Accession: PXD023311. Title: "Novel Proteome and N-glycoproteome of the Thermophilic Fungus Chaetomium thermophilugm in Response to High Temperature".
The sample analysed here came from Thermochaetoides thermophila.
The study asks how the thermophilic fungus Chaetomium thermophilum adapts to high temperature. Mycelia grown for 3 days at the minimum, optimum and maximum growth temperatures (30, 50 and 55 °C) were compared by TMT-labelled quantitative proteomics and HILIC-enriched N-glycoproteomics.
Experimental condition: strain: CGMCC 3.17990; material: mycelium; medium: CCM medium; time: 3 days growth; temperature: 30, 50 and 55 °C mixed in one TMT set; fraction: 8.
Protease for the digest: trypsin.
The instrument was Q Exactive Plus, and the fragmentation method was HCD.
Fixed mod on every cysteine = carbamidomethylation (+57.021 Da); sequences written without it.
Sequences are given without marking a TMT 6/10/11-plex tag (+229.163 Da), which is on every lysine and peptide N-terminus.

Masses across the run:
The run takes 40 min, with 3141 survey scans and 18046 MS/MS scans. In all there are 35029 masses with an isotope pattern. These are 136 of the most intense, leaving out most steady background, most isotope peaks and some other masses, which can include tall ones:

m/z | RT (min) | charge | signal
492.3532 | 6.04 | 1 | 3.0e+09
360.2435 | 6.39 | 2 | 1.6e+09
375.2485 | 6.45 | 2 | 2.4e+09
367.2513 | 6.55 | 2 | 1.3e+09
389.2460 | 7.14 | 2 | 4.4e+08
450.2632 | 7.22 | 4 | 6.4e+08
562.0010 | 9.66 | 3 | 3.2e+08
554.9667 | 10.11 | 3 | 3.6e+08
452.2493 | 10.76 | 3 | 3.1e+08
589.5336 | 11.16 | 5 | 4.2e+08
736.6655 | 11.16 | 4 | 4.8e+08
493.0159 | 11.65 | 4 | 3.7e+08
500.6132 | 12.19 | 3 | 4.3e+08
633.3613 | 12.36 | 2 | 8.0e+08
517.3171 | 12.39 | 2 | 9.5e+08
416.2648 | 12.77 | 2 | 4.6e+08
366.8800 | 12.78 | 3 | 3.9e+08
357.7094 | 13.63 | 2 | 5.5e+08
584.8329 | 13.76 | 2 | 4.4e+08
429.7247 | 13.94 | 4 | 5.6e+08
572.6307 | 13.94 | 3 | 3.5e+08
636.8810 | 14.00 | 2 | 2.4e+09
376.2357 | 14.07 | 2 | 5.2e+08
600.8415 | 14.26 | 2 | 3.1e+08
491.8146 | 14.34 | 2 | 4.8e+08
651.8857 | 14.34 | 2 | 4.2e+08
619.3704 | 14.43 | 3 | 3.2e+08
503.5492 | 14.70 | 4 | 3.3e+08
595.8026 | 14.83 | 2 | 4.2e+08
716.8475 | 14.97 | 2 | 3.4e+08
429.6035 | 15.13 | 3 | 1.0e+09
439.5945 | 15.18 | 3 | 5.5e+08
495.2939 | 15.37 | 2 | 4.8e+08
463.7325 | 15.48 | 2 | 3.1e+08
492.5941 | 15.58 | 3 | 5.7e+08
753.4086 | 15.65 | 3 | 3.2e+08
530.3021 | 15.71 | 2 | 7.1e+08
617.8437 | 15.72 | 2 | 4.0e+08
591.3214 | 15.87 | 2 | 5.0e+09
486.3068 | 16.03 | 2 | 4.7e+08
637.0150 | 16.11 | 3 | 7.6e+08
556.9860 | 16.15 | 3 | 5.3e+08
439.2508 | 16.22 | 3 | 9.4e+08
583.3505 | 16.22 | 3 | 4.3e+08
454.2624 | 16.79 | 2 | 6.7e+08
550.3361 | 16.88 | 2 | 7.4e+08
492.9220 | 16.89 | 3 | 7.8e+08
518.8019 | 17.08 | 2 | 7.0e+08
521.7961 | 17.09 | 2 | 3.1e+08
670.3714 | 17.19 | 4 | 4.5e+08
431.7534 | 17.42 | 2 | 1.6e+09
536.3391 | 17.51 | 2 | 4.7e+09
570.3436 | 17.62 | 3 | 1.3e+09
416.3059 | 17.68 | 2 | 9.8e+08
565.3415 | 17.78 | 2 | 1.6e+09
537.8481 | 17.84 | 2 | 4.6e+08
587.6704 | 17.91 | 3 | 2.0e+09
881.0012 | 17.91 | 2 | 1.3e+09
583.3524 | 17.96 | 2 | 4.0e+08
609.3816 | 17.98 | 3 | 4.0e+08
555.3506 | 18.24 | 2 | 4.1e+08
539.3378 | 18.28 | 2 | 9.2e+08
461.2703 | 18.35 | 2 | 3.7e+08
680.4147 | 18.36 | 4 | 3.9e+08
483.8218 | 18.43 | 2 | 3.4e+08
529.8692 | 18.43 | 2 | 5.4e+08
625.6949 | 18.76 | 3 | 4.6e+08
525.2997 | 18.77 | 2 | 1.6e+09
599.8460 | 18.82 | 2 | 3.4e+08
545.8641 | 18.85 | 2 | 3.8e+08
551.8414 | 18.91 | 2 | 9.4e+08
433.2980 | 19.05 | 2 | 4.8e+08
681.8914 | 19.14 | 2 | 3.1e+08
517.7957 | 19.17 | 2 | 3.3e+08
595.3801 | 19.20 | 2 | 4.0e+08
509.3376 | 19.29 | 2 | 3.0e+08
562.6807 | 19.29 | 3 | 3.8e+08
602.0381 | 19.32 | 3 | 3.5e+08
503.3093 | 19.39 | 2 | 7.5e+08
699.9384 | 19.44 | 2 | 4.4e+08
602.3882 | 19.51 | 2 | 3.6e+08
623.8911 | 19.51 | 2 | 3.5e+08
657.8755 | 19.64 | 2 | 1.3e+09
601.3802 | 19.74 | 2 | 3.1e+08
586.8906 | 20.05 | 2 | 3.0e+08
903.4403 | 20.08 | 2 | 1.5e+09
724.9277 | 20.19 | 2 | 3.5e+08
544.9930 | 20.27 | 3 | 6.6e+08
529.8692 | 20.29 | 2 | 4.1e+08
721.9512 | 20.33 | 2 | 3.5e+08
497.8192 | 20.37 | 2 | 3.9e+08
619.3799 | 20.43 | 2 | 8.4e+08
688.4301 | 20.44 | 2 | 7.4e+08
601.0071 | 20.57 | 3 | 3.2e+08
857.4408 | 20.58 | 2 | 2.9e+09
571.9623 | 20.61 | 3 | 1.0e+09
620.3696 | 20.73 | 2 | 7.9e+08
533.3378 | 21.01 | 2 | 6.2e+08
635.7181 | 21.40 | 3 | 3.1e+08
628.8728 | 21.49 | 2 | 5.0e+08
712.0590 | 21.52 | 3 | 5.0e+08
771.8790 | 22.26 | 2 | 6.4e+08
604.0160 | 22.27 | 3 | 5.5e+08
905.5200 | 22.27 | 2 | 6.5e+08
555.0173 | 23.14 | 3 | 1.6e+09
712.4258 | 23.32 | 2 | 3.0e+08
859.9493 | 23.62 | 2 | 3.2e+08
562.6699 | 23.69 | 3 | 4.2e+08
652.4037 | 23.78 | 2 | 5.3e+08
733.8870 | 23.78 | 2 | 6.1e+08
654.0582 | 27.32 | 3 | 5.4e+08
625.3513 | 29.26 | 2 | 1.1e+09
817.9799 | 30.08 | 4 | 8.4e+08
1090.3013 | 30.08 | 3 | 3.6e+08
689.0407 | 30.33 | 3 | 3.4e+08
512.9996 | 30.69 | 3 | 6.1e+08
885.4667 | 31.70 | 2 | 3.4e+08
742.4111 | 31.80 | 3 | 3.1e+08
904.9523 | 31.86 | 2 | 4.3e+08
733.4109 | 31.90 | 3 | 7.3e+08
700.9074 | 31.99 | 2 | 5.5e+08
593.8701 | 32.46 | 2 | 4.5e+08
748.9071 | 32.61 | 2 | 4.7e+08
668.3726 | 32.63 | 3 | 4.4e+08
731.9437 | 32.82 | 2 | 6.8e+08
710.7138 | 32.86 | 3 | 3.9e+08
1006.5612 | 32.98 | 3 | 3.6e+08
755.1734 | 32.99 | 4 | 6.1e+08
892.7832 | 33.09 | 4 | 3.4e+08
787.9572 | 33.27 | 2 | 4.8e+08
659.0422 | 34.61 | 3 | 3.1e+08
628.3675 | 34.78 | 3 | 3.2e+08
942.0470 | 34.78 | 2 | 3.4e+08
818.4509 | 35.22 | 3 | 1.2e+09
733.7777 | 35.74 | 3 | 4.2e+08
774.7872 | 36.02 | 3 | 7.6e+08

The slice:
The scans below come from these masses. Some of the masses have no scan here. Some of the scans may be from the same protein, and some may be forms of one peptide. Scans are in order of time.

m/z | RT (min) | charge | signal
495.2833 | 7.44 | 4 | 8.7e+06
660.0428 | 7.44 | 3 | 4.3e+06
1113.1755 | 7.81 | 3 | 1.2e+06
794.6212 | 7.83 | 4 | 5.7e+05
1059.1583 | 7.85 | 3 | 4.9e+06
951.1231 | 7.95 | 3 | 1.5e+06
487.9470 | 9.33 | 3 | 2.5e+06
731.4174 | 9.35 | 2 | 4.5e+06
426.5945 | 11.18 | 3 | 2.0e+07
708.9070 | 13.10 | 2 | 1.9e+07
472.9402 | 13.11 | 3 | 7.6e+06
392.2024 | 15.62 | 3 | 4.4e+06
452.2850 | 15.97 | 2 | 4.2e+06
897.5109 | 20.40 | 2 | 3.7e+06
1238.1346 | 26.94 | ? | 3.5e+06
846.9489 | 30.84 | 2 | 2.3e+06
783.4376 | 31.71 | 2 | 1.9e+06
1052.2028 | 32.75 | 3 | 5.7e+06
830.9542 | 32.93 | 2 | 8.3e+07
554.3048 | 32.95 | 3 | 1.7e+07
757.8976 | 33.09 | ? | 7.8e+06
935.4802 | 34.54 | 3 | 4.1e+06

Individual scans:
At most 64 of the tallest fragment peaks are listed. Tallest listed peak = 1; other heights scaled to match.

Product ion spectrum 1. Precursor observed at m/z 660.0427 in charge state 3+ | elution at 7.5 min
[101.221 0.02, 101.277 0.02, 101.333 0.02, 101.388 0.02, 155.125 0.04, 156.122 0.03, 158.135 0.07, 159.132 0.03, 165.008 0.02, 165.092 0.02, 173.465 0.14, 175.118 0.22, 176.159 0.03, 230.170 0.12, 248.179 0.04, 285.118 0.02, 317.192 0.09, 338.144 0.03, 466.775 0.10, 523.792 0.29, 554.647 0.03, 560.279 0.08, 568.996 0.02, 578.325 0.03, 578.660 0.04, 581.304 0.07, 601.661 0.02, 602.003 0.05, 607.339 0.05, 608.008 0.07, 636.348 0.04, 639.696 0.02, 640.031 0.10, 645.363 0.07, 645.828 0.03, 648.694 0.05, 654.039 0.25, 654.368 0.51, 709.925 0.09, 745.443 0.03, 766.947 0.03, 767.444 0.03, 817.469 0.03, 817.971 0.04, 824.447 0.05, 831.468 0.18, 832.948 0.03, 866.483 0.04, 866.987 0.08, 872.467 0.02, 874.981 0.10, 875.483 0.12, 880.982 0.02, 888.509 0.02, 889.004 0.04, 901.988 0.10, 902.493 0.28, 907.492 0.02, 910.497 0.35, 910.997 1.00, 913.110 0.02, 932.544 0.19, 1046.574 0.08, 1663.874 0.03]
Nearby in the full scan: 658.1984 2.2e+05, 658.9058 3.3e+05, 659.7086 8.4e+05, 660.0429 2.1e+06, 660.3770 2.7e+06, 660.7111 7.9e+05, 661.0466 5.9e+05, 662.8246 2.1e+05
Fragment ions:
ion	m/z
y1	175.118
y3	317.192
y5	560.279
y7	1046.574
y7^2	523.792
y8^2	581.304
y9^2	645.828
y10^2	824.447
b4	932.544
b4^2	466.775
b6^2	709.925
b7^2	766.947
b8^2	831.468
b9^2	866.987
parent-H2O^3	654.039
parent-NH3^3	654.368
intact tag	230.170
b7^2 isotope	767.444
Putative peptide: TKEDKENEAAR [very strong]
Source protein: Putative ubiquitin fusion degradation protein (CTHT_0006190, G0RYC4, Chaetomium thermophilum)

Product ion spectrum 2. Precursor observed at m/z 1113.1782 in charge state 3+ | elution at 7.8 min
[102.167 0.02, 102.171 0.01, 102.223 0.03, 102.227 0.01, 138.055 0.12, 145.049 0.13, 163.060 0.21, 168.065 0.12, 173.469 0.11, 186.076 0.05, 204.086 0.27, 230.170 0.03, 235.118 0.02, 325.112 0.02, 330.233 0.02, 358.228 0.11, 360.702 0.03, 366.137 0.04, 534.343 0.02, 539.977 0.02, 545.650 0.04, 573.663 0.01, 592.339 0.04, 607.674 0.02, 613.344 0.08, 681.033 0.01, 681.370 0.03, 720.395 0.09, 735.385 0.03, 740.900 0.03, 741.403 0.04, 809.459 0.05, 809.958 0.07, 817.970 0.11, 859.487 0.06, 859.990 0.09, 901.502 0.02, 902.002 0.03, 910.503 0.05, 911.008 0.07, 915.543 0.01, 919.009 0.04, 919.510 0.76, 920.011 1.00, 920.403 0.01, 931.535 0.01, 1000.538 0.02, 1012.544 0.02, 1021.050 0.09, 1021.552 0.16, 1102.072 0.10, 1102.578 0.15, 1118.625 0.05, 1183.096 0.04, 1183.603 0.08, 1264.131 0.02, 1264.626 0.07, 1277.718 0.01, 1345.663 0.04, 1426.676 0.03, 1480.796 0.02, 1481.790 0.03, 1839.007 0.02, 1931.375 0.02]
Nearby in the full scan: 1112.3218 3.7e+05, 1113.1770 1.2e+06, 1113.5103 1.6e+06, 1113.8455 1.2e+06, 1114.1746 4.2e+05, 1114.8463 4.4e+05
Fragment ions:
ion	m/z
y3	534.343
y7	915.543
y10	1277.718
b1	358.228
b3	592.339
b4	720.395
b4^2	360.702
a1	330.233
HexNAc fragment oxonium	138.055
HexNAc-2H2O oxonium	168.065
HexNAc-H2O oxonium	186.076
HexNAc oxonium	204.086
HexHexNAc oxonium	366.137
Y0^3	545.650
Y1^3	613.344
Y2^3	681.033
Y0^2	817.970
Y1^2	919.510
Y2^2	1021.050
Y3^2	1102.072
Y4^2	1183.096
Y5^2	1264.131
internal-PH	235.118
intact tag	230.170
Y2^3 isotope	681.370
Y1^2 isotope	920.011
Y2^2 isotope	1021.552
Y3^2 isotope	1102.578
Y4^2 isotope	1183.603
Putative peptide: QPHQPLGN(+1702.58)GTK [strong]
Source protein: Probable dipeptidyl-aminopeptidase B (CTHT_0021920, G0S3Y9, Chaetomium thermophilum)

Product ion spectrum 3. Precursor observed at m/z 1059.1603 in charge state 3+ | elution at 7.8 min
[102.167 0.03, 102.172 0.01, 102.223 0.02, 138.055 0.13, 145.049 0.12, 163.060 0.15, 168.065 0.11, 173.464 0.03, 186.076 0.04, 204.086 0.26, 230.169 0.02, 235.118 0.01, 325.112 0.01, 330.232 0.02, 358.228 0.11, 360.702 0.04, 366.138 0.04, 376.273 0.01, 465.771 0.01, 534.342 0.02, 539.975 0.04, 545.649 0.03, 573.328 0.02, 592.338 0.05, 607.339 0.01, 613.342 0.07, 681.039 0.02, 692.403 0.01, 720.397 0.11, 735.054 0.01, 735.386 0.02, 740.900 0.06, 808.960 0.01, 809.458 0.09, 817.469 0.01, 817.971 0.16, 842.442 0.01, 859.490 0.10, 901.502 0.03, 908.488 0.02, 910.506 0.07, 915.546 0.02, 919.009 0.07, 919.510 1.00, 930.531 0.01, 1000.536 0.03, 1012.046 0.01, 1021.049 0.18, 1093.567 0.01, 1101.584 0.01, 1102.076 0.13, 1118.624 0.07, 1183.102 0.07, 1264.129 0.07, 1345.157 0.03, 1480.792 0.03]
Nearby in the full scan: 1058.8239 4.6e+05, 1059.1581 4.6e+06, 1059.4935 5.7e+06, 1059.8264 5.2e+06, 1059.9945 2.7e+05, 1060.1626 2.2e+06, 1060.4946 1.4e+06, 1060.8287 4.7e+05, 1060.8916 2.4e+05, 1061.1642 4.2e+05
Fragment ions:
ion	m/z
y1	376.273
y3	534.342
y7	915.546
b1	358.228
b3	592.338
b4	720.397
b4^2	360.702
b6	930.531
b6^2	465.771
b8	1101.584
a1	330.232
a4	692.403
HexNAc fragment oxonium	138.055
HexNAc-2H2O oxonium	168.065
HexNAc-H2O oxonium	186.076
HexNAc oxonium	204.086
HexHexNAc oxonium	366.138
Y0^3	545.649
Y1^3	613.342
Y2^3	681.039
Y3^3	735.054
Y0^2	817.971
Y1^2	919.510
Y2^2	1021.049
Y3^2	1102.076
Y4^2	1183.102
Y5^2	1264.129
internal-PH	235.118
intact tag	230.169
Y3^3 isotope	735.386
Putative peptide: QPHQPLGN(+1540.53)GTK [strong]
Source protein: Probable dipeptidyl-aminopeptidase B (CTHT_0021920, G0S3Y9, Chaetomium thermophilum)

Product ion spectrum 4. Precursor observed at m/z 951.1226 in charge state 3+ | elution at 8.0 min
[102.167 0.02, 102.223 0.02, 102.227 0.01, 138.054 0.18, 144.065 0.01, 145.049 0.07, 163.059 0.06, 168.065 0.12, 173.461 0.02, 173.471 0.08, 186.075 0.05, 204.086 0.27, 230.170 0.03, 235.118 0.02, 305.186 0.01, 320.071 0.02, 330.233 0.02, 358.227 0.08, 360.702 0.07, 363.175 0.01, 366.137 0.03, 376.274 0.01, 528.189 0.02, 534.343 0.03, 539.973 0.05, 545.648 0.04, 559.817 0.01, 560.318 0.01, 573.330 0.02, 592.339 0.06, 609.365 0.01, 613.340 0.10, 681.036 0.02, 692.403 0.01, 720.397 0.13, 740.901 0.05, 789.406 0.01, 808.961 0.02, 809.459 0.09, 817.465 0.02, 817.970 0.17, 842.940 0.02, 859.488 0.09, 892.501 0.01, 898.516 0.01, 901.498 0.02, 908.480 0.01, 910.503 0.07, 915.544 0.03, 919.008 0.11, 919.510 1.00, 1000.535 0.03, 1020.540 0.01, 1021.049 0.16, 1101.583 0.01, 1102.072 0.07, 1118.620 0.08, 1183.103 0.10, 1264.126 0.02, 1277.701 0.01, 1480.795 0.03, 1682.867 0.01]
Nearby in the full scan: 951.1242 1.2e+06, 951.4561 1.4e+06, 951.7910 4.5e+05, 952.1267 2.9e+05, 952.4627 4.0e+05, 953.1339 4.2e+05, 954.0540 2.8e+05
Fragment ions:
ion	m/z
y1	376.274
y3	534.343
y7	915.544
y10	1277.701
b1	358.227
b3	592.339
b4	720.397
b4^2	360.702
y7-NH3	898.516
a1	330.233
a4	692.403
HexNAc fragment oxonium	138.054
HexNAc fragment oxonium	144.065
HexNAc-2H2O oxonium	168.065
HexNAc-H2O oxonium	186.075
HexNAc oxonium	204.086
HexHexNAc oxonium	366.137
Hex2HexNAc oxonium	528.189
Y0^3	545.648
Y1^3	613.340
Y2^3	681.036
Y0^2	817.970
Y1^2	919.510
Y2^2	1021.049
Y3^2	1102.072
Y4^2	1183.103
Y5^2	1264.126
internal-PH	235.118
internal-PHQ	363.175
intact tag	230.170
Putative peptide: QPHQPLGN(+1216.42)GTK [strong]
Source protein: Probable dipeptidyl-aminopeptidase B (CTHT_0021920, G0S3Y9, Chaetomium thermophilum)

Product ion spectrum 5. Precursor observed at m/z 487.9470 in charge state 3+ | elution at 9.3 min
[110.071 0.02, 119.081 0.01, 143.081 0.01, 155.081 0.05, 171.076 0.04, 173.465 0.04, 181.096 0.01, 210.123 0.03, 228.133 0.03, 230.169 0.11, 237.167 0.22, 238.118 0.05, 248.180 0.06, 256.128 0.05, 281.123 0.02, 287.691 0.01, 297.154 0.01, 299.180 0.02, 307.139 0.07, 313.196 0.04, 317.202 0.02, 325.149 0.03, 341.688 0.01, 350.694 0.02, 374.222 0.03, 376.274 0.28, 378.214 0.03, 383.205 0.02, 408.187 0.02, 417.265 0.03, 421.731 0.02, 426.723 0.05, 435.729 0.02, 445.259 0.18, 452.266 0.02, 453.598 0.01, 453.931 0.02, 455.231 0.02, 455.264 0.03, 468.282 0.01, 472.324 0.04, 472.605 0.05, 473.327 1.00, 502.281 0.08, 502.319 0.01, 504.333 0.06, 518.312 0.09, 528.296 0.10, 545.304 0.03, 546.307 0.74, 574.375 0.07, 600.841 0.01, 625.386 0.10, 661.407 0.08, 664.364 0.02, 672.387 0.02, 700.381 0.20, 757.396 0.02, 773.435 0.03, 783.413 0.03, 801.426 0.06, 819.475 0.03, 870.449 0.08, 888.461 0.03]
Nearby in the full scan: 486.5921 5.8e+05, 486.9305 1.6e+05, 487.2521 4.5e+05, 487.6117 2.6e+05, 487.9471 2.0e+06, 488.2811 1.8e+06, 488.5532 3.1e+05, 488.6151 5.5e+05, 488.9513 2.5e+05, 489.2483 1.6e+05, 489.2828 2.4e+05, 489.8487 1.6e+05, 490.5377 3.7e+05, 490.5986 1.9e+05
Fragment ions:
ion	m/z
y1	376.274
y2	473.327
y2^2	237.167
y3	574.375
y3^2	287.691
y4	661.407
y6	819.475
b1	317.202
b2	374.222
b3	445.259
b4	546.307
b6	700.381
b7	801.426
b8	888.461
b4-H2O	528.296
b7-H2O	783.413
b8-H2O	870.449
a3	417.265
a4	518.312
a6	672.387
a7	773.435
internal-PG	155.081
internal-TPG-H2O	238.118
internal-TPG	256.128
intact tag	230.169
Putative peptide: SGATPGTSTPK [very strong]
Source protein: Putative ubiquitin fusion degradation protein (CTHT_0006190, G0RYC4, Chaetomium thermophilum)

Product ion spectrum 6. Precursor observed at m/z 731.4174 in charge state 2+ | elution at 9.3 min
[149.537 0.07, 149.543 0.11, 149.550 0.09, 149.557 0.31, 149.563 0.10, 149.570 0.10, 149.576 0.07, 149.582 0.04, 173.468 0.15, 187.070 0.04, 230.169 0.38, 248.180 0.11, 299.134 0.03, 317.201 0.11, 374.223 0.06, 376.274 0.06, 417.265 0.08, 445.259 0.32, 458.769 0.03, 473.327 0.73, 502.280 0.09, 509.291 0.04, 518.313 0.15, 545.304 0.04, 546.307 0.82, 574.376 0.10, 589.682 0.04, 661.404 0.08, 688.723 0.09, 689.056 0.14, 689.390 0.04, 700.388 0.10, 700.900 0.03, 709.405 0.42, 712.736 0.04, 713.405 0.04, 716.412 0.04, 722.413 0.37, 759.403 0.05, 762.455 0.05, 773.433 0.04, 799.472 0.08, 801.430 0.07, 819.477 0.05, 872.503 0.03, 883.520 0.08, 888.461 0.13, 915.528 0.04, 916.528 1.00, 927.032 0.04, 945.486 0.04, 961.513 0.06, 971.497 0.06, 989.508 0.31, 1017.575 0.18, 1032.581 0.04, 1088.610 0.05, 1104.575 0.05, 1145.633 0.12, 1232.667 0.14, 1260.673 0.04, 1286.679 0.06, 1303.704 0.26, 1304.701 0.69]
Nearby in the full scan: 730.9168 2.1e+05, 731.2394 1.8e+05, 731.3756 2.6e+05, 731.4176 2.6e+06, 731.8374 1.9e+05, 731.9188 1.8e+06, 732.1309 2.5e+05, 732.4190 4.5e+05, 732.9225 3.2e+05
The same neutral mass as scan 5, in a different charge state and at about the same time. Shared peaks include scan 5's b6, b7, b8, y1, y2, y3, y4 and y6.
Fragment ions:
ion	m/z
y1	376.274
y2	473.327
y3	574.376
y4	661.404
y5	762.455
y6	819.477
y7	916.528
y7^2	458.769
y8	1017.575
y8^2	509.291
y9	1088.610
y10	1145.633
b1	317.201
b2	374.223
b3	445.259
b4	546.307
b6	700.388
b7	801.430
b8	888.461
b9	989.508
b9-H2O	971.497
a3	417.265
a4	518.313
a7	773.433
a9	961.513
parent-H2O^2	722.413
intact tag	230.169
Putative peptide: SGATPGTSTPK [very strong]
Source protein: Putative ubiquitin fusion degradation protein (CTHT_0006190, G0RYC4, Chaetomium thermophilum)

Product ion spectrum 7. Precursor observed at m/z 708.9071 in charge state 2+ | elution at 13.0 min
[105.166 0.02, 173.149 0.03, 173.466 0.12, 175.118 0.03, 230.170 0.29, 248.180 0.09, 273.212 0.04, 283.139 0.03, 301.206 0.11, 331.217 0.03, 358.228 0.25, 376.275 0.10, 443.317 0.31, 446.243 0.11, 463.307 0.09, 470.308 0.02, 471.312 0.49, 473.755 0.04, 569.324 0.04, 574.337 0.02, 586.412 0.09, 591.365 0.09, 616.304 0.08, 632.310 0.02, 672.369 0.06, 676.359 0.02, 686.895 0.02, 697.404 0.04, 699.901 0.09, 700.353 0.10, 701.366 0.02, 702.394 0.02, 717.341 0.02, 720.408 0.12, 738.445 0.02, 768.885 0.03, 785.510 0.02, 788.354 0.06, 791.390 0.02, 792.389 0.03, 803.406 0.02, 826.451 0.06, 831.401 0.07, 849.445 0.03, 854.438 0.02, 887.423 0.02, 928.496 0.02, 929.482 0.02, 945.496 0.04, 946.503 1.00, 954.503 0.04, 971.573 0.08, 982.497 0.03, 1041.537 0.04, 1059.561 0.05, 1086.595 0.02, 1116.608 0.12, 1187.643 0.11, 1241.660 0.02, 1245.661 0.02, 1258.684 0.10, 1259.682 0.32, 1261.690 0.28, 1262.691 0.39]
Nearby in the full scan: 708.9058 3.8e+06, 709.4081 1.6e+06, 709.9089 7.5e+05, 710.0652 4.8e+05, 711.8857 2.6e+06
Fragment ions:
ion	m/z
y1	376.275
y2	463.307
y3	591.365
y4	720.408
y5	849.445
y6	946.503
y6^2	473.755
y8	1116.608
b1	301.206
b2	358.228
b3	471.312
b5	697.404
b6	826.451
b7	954.503
b8	1041.537
y3-NH3	574.337
y4-H2O	702.394
y6-H2O	928.496
y6-NH3	929.482
a1	273.212
a3	443.317
parent-H2O^2	699.901
intact tag	230.170
Putative peptide: AGIPEEQSK [very strong]
Source protein: sphingolipid C(9)-methyltransferase (CTHT_0071450, G0SFN1, Chaetomium thermophilum)

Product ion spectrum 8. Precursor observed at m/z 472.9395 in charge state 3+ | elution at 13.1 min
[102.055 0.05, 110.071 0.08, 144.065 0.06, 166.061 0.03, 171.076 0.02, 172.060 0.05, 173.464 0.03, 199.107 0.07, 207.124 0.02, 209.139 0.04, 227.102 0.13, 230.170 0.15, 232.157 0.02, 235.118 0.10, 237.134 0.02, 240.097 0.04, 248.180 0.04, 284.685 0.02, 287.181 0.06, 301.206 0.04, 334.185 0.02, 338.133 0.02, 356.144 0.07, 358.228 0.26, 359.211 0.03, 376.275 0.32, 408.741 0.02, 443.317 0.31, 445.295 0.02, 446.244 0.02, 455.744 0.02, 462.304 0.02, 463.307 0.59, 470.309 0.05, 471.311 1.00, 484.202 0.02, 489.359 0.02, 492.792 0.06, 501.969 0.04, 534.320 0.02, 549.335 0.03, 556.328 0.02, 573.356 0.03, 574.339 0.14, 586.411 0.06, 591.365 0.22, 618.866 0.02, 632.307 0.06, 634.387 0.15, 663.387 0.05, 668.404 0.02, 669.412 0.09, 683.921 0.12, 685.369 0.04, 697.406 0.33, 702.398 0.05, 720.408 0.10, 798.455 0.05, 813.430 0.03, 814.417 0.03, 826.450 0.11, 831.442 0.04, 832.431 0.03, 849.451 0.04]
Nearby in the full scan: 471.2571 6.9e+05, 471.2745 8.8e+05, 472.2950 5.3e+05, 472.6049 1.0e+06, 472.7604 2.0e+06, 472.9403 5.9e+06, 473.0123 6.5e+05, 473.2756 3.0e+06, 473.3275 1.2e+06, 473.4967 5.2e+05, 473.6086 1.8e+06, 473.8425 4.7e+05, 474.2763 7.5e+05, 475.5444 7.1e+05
Same neutral mass as scan 7, in a different charge state and at about the same time. Recurring here: that scan's b3, b5, b6, y1, y2, y3, y4 and y5.
Fragment ions:
ion	m/z
y1	376.275
y2	463.307
y2^2	232.157
y3	591.365
y4	720.408
y5	849.451
b1	301.206
b2	358.228
b3	471.311
b5	697.406
b6	826.450
y2-H2O	445.295
y3-H2O	573.356
y3-NH3	574.339
y3-H2O^2	287.181
y4-H2O	702.398
y5-H2O	831.442
a3	443.317
a5	669.412
a6	798.455
internal-PE-CO	199.107
internal-PE	227.102
internal-PEE-H2O	338.133
internal-PEE	356.144
internal-PEEQ	484.202
Imm-E	102.055
intact tag	230.170
Putative peptide: AGIPEEQSK [very strong]
Source protein: sphingolipid C(9)-methyltransferase (CTHT_0071450, G0SFN1, Chaetomium thermophilum)

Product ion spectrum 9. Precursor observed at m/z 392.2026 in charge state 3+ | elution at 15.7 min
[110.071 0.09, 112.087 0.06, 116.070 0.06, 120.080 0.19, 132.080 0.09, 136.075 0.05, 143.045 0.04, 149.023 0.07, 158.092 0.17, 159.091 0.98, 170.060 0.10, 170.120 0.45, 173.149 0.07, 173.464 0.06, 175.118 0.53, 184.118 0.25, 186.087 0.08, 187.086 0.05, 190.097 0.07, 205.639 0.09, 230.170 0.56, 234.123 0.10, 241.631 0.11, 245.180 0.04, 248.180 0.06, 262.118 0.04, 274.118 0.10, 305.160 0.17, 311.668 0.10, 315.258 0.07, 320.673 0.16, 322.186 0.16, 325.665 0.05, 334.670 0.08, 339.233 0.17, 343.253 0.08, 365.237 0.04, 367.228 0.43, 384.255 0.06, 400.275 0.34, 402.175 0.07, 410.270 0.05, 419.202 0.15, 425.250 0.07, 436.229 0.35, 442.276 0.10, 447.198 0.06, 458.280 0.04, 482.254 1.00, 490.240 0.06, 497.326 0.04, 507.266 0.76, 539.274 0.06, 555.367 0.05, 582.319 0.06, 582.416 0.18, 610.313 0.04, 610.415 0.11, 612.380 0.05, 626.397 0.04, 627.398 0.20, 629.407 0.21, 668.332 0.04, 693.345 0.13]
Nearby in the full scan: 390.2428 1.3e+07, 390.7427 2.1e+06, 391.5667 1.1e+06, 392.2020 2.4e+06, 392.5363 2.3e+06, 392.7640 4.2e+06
Fragment ions:
ion	m/z
y1	175.118
y2	322.186
y3	436.229
y4	507.266
y5	693.345
b1	367.228
b1^2	184.118
b2	482.254
b2^2	241.631
b3	668.332
b3^2	334.670
y1-NH3	158.092
y2-NH3	305.160
y3-NH3	419.202
y4-NH3	490.240
b3-H2O^2	325.665
a1	339.233
internal-AN	186.087
internal-NF-CO	234.123
internal-NF	262.118
Imm-H	110.071
Imm-R-NH3	112.087
Imm-F	120.080
Imm-W	159.091
intact tag	230.170
Putative peptide: HDWANFR [very strong]
Source protein: sphingolipid C(9)-methyltransferase (CTHT_0071450, G0SFN1, Chaetomium thermophilum)

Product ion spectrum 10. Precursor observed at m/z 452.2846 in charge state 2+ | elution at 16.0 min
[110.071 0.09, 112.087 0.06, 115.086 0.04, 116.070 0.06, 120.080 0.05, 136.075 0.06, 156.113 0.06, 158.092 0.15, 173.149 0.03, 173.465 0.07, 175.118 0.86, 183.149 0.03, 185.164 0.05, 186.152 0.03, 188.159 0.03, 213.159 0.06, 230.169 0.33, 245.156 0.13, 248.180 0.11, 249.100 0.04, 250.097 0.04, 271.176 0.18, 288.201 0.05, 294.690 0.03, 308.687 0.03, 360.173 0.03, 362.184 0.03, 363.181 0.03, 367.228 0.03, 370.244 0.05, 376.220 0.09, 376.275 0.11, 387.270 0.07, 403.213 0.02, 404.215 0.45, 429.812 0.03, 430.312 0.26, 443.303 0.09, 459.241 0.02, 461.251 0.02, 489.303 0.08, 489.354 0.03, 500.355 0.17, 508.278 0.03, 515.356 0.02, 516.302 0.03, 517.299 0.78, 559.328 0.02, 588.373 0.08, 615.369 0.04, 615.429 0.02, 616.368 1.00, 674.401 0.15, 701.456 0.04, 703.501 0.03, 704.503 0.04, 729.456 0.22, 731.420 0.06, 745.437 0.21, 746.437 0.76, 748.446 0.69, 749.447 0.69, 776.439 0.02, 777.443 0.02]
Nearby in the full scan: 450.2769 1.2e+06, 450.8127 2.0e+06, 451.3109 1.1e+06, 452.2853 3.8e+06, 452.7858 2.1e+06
Fragment ions: no ion series assigned
Putative peptide: no reliable match

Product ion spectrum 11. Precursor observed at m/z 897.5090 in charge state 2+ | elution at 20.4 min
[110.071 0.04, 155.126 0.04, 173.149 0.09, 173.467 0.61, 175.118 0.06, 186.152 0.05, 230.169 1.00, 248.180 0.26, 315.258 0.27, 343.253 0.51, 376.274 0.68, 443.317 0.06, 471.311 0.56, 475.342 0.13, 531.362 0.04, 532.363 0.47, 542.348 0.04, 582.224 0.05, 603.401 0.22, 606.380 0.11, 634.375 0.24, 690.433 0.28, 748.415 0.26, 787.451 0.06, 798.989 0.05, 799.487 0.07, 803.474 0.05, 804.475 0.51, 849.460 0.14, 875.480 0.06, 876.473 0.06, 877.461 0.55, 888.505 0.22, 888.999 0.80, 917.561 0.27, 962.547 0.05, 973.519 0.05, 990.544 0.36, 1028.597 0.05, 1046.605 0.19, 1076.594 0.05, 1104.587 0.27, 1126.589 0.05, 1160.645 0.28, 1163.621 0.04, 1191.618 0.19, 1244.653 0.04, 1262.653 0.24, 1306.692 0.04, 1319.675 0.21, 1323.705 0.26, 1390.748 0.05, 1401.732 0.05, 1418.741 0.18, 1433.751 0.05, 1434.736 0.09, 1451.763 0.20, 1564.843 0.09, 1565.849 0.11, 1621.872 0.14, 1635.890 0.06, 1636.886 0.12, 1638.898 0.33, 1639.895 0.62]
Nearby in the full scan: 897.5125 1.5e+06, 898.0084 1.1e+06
Fragment ions:
ion	m/z
y1	376.274
y2	475.342
y3	532.363
y4	603.401
y5	690.433
y6	804.475
y7	917.561
y8	1046.605
y9	1160.645
y10	1323.705
y11	1451.763
b1	343.253
b2	471.311
b3	634.375
b4	748.415
b5	877.461
b6	990.544
b7	1104.587
b8	1191.618
b9	1262.653
b10	1319.675
b11	1418.741
y6-NH3	787.451
y8-H2O	1028.597
y10-NH3	1306.692
y11-H2O	1433.751
y11-NH3	1434.736
b6-NH3	973.519
b9-H2O	1244.653
a1	315.258
a2	443.317
a3	606.380
a5	849.460
a6	962.547
a7	1076.594
a8	1163.621
a11	1390.748
parent-H2O^2	888.505
parent-NH3^2	888.999
intact tag	230.169
Putative peptide: LQYNEINSAGVK [very strong]
Source protein: Putative GTPase activating protein (CTHT_0054710, G0SBT4, Chaetomium thermophilum)

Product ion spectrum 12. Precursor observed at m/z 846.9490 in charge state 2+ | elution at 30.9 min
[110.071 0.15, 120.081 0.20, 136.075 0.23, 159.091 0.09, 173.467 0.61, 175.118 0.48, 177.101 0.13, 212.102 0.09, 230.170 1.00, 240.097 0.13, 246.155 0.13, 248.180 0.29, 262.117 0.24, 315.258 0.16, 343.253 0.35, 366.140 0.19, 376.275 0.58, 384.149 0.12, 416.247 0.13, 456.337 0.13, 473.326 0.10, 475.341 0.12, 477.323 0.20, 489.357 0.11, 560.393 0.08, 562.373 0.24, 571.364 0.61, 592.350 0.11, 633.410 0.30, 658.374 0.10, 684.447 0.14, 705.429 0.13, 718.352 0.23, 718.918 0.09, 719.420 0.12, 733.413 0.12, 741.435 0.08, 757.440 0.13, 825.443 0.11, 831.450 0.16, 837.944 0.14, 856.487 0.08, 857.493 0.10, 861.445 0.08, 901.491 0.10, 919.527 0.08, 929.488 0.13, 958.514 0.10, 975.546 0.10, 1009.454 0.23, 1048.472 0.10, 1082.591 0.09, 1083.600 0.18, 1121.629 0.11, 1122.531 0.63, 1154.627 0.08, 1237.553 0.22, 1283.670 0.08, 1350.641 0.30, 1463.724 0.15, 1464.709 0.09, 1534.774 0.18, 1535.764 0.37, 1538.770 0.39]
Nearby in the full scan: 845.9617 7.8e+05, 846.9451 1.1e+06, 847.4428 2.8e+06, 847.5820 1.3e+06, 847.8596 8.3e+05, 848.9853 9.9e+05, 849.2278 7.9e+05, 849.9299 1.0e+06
Fragment ions:
ion	m/z
y1	175.118
y2	246.155
y9	1009.454
y10	1122.531
y11	1237.553
y12	1350.641
b1	343.253
b2	456.337
b3	571.364
b4	684.447
b6	901.491
b7	958.514
y6-NH3	718.352
a1	315.258
parent-H2O^2	837.944
Imm-W	159.091
intact tag	230.170
Putative peptide: LLDIGCGW(+31.99)GTLAR [strong]
Source protein: sphingolipid C(9)-methyltransferase (CTHT_0071450, G0SFN1, Chaetomium thermophilum)

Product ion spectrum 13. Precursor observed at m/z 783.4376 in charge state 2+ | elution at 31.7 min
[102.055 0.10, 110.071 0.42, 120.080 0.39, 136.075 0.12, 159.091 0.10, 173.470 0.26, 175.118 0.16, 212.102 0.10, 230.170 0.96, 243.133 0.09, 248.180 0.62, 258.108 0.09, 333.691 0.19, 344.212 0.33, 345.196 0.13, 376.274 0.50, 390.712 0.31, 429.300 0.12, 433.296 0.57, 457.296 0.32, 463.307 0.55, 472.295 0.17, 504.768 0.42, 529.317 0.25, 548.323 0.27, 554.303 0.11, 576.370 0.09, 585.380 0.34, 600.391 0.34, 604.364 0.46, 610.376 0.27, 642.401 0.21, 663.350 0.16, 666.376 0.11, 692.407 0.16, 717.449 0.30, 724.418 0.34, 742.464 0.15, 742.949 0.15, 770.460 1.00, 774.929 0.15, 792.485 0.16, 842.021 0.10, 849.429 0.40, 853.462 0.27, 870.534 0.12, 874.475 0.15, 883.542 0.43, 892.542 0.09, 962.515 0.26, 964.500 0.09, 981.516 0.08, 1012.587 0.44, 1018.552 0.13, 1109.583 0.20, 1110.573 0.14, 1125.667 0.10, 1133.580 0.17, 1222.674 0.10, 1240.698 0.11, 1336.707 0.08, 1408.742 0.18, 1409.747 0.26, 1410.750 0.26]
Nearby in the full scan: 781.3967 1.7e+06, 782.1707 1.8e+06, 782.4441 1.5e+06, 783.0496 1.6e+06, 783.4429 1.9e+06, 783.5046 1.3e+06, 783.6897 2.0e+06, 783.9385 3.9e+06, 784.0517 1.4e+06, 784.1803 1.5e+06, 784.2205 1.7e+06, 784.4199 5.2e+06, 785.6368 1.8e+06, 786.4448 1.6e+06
Fragment ions:
ion	m/z
y1	376.274
y2	433.296
y3	548.323
y4	663.350
y5	849.429
y6	962.515
y7	1109.583
y8	1222.674
b1	344.212
b2	457.296
b3	604.364
b4	717.449
b6	1018.552
b7	1133.580
a2	429.300
a3	576.370
parent-NH3^2	774.929
Imm-F	120.080
Imm-W	159.091
intact tag	230.170
Putative peptide: NLFIWDDGK [very strong]
Source protein: Probable dipeptidyl-aminopeptidase B (CTHT_0021920, G0S3Y9, Chaetomium thermophilum)

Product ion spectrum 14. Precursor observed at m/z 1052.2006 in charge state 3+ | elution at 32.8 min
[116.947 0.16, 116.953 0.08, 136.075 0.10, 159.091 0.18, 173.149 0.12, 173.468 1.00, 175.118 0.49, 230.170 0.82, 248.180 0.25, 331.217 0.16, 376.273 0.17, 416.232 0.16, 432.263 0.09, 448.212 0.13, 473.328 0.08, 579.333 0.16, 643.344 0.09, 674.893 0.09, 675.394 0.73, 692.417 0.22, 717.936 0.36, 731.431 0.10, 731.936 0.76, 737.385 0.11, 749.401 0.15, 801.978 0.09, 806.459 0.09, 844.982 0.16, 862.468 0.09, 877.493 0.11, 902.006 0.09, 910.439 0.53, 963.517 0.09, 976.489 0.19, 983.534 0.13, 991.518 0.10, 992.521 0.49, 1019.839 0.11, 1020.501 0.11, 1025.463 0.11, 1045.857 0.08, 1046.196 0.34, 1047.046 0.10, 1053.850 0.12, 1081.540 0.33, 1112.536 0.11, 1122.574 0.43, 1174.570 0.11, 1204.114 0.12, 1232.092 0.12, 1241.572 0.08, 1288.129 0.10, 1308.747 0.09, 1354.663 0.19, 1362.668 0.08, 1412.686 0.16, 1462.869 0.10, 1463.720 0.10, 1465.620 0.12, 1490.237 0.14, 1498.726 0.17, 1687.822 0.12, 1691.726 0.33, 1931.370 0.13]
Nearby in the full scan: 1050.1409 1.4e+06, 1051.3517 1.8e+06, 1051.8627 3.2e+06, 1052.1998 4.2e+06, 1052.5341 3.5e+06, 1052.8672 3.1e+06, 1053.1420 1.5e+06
Fragment ions:
ion	m/z
y1	175.118
y4	448.212
y7	910.439
y8	1025.463
y13	1691.726
y15^2	1081.540
y17^2	1174.570
y19^2	1288.129
b1	331.217
b2	432.263
b3	579.333
b4	692.417
b5	806.459
b6	877.493
b7	992.521
b8^2	675.394
b9	1462.869
b9^2	731.936
b11^2	844.982
b12^2	902.006
b13^2	983.534
b15^2	1122.574
b16^2	1204.114
b21^2	1490.237
parent-H2O^3	1045.857
parent-NH3^3	1046.196
Imm-Y	136.075
Imm-W	159.091
intact tag	230.170
Putative peptide: TTFLNADKIPENYYDYWISADR at M+1 [very strong]
Source protein: Probable dipeptidyl-aminopeptidase B (CTHT_0021920, G0S3Y9, Chaetomium thermophilum)

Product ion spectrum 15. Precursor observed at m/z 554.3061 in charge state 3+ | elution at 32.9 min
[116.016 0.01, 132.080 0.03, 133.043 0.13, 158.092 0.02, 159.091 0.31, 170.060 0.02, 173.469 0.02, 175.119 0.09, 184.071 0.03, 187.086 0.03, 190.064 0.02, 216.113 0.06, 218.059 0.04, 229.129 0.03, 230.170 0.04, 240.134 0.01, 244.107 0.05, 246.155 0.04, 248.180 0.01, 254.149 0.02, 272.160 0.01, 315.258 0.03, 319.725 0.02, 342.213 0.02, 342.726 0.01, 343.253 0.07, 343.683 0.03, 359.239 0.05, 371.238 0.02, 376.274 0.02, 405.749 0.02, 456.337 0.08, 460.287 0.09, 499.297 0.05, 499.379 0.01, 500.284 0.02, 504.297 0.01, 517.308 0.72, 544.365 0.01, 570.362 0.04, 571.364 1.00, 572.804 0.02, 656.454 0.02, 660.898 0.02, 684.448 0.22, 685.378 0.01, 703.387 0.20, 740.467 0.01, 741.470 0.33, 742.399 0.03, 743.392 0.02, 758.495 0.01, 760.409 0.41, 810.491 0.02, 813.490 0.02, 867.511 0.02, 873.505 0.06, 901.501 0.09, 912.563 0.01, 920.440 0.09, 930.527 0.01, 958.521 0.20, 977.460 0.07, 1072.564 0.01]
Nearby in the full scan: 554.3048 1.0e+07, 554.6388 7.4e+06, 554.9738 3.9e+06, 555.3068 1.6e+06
Against scan 12, this peptide measures about 31.99 Da lighter. Shared peaks include scan 12's b1, b2, b3, b4, b6, b7, y1 and y2. Shifted by that mass: that scan's y9 to 977.460.
Fragment ions:
ion	m/z
y1	175.119
y2	246.155
y3	359.239
y4	460.287
y5	517.308
y6	703.387
y7	760.409
y8	920.440
y9	977.460
b1	343.253
b2	456.337
b3	571.364
b4	684.448
b5	741.470
b6	901.501
b7	958.521
y1-NH3	158.092
y2-NH3	229.129
y3-NH3	342.213
y5-H2O	499.297
y5-NH3	500.284
y6-H2O	685.378
y6-NH3^2	343.683
y7-H2O	742.399
a1	315.258
a4	656.454
a6	873.505
a7	930.527
internal-GC-CO	190.064
internal-GW-CO	216.113
internal-GC	218.059
internal-GW	244.107
internal-GTL-H2O	254.149
internal-GTL	272.160
Imm-C(cam)	133.043
Imm-W	159.091
intact tag	230.170
Putative peptide: LLDIGCGWGTLAR [very strong]
Source protein: sphingolipid C(9)-methyltransferase (CTHT_0071450, G0SFN1, Chaetomium thermophilum)

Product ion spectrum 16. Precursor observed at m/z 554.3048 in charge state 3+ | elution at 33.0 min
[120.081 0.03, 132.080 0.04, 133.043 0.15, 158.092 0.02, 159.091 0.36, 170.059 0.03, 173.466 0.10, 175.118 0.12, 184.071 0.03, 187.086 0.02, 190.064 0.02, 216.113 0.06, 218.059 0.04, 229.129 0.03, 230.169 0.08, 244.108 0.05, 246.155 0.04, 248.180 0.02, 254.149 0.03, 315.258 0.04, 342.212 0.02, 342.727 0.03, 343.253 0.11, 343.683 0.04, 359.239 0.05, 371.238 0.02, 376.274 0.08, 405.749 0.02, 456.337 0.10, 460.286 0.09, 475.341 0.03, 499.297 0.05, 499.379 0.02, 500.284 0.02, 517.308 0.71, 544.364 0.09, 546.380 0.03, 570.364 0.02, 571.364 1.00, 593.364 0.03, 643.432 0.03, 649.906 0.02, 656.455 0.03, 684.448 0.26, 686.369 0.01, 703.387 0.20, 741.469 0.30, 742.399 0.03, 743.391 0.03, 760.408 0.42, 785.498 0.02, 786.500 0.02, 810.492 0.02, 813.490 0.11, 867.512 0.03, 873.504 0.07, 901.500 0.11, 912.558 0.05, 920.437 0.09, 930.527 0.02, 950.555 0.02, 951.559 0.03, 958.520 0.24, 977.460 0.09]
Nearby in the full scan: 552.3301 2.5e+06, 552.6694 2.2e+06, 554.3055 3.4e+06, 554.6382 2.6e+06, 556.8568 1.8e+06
Same precursor as scan 15 and at about the same time. The peaks in common include scan 15's y2, y3, y4, y5, y6, y7, y8 and y9.
Fragment ions:
ion	m/z
y1	175.118
y2	246.155
y3	359.239
y4	460.286
y5	517.308
y6	703.387
y7	760.408
y8	920.437
y9	977.460
b1	343.253
b2	456.337
b3	571.364
b4	684.448
b5	741.469
b6	901.500
b7	958.520
y1-NH3	158.092
y2-NH3	229.129
y3-NH3	342.212
y5-H2O	499.297
y5-NH3	500.284
y6-NH3^2	343.683
y7-H2O	742.399
a1	315.258
a4	656.455
a6	873.504
a7	930.527
internal-GC-CO	190.064
internal-GW-CO	216.113
internal-GC	218.059
internal-GW	244.108
Imm-C(cam)	133.043
Imm-W	159.091
intact tag	230.169
Putative peptide: LLDIGCGWGTLAR [very strong]
Source protein: sphingolipid C(9)-methyltransferase (CTHT_0071450, G0SFN1, Chaetomium thermophilum)

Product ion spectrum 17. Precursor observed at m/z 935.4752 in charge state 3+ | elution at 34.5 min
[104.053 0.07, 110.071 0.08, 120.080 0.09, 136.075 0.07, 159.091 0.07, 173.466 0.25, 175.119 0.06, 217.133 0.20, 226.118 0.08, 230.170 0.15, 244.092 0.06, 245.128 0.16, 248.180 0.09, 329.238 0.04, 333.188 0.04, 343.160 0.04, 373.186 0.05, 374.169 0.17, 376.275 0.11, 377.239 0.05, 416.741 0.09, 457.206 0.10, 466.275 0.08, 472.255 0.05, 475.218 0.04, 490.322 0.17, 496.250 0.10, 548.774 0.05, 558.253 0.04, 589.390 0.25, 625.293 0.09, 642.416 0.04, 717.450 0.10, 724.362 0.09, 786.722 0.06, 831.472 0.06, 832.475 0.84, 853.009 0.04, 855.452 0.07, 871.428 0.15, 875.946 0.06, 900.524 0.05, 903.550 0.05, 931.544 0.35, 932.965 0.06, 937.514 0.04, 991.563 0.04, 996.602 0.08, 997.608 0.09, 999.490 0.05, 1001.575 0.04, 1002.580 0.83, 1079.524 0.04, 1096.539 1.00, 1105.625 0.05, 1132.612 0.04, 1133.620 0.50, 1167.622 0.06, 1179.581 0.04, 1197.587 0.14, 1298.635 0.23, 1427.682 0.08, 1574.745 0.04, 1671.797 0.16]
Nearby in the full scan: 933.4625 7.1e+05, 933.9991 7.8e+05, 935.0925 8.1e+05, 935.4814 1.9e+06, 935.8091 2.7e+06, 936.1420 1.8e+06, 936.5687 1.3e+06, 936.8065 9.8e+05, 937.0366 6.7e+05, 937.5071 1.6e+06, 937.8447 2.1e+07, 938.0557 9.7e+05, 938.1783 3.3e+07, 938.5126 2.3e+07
Fragment ions:
ion	m/z
y1	175.119
y3	333.188
y4	496.250
y5	625.293
y6	724.362
y7	871.428
y8	999.490
y9	1096.539
y9^2	548.774
y10	1197.587
y11	1298.635
y12	1427.682
y13	1574.745
y14	1671.797
b1	377.239
b2	490.322
b3	589.390
b4	717.450
b5	832.475
b6	931.544
b7	1002.580
b8	1133.620
y10-H2O	1179.581
a6	903.550
a8	1105.625
internal-PF-CO	217.133
internal-PQ	226.118
internal-QD	244.092
internal-PF	245.128
internal-VQD	343.160
internal-PQF	373.186
internal-PFE	374.169
internal-PQFV	472.255
internal-PFET	475.218
Imm-M	104.053
Imm-F	120.080
Imm-Y	136.075
intact tag	230.170
Putative peptide: FIVQDVAMPFETTPQFVEYTGR [very strong]
Source protein: Delta(24)-sterol reductase (CTHT_0043670, G0S8W5, Chaetomium thermophilum)

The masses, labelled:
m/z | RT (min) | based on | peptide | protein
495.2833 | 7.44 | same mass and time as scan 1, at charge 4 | TKEDKENEAAR | Putative ubiquitin fusion degradation protein (G0RYC4)
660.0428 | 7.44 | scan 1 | TKEDKENEAAR | Putative ubiquitin fusion degradation protein (G0RYC4)
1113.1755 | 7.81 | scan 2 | QPHQPLGN(+1702.58)GTK | Probable dipeptidyl-aminopeptidase B (G0S3Y9)
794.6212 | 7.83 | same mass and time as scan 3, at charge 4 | QPHQPLGN(+1540.53)GTK | Probable dipeptidyl-aminopeptidase B (G0S3Y9)
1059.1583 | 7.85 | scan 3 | QPHQPLGN(+1540.53)GTK | Probable dipeptidyl-aminopeptidase B (G0S3Y9)
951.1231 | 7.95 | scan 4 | QPHQPLGN(+1216.42)GTK | Probable dipeptidyl-aminopeptidase B (G0S3Y9)
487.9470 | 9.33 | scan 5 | SGATPGTSTPK | Putative ubiquitin fusion degradation protein (G0RYC4)
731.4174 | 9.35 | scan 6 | SGATPGTSTPK | Putative ubiquitin fusion degradation protein (G0RYC4)
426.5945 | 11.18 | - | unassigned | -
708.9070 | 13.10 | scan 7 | AGIPEEQSK | sphingolipid C(9)-methyltransferase (G0SFN1)
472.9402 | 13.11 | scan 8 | AGIPEEQSK | sphingolipid C(9)-methyltransferase (G0SFN1)
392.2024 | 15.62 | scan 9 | HDWANFR | sphingolipid C(9)-methyltransferase (G0SFN1)
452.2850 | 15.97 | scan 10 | unassigned | -
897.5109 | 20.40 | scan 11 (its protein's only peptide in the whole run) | LQYNEINSAGVK | Putative GTPase activating protein (G0SBT4) (rests on one peptide)
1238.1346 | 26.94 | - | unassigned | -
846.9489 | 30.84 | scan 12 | LLDIGCGW(+31.99)GTLAR | sphingolipid C(9)-methyltransferase (G0SFN1)
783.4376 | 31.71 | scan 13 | NLFIWDDGK | Probable dipeptidyl-aminopeptidase B (G0S3Y9)
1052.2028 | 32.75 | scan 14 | TTFLNADKIPENYYDYWISADR at M+1 | Probable dipeptidyl-aminopeptidase B (G0S3Y9)
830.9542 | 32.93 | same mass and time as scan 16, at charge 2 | LLDIGCGWGTLAR | sphingolipid C(9)-methyltransferase (G0SFN1)
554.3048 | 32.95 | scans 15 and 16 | LLDIGCGWGTLAR | sphingolipid C(9)-methyltransferase (G0SFN1)
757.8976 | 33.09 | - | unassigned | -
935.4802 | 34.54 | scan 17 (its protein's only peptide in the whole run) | FIVQDVAMPFETTPQFVEYTGR | Delta(24)-sterol reductase (G0S8W5) (rests on one peptide)

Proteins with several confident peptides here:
- Scans 1, 5 and 6: 2 peptides of Putative ubiquitin fusion degradation protein (CTHT_0006190, G0RYC4, Chaetomium thermophilum). These scans cover residues 279-289 and 328-338 of its 368 residues.
- Scans 2, 3, 4, 13 and 14: 3 peptides of Probable dipeptidyl-aminopeptidase B (CTHT_0021920, G0S3Y9, Chaetomium thermophilum). These scans cover residues 23-33, 85-106 and 168-176 of its 796 residues.
- Scans 7, 8, 9, 12, 15 and 16: 3 peptides of sphingolipid C(9)-methyltransferase (CTHT_0071450, G0SFN1, Chaetomium thermophilum). These scans cover residues 171-177, 264-276 and 306-314 of its 527 residues.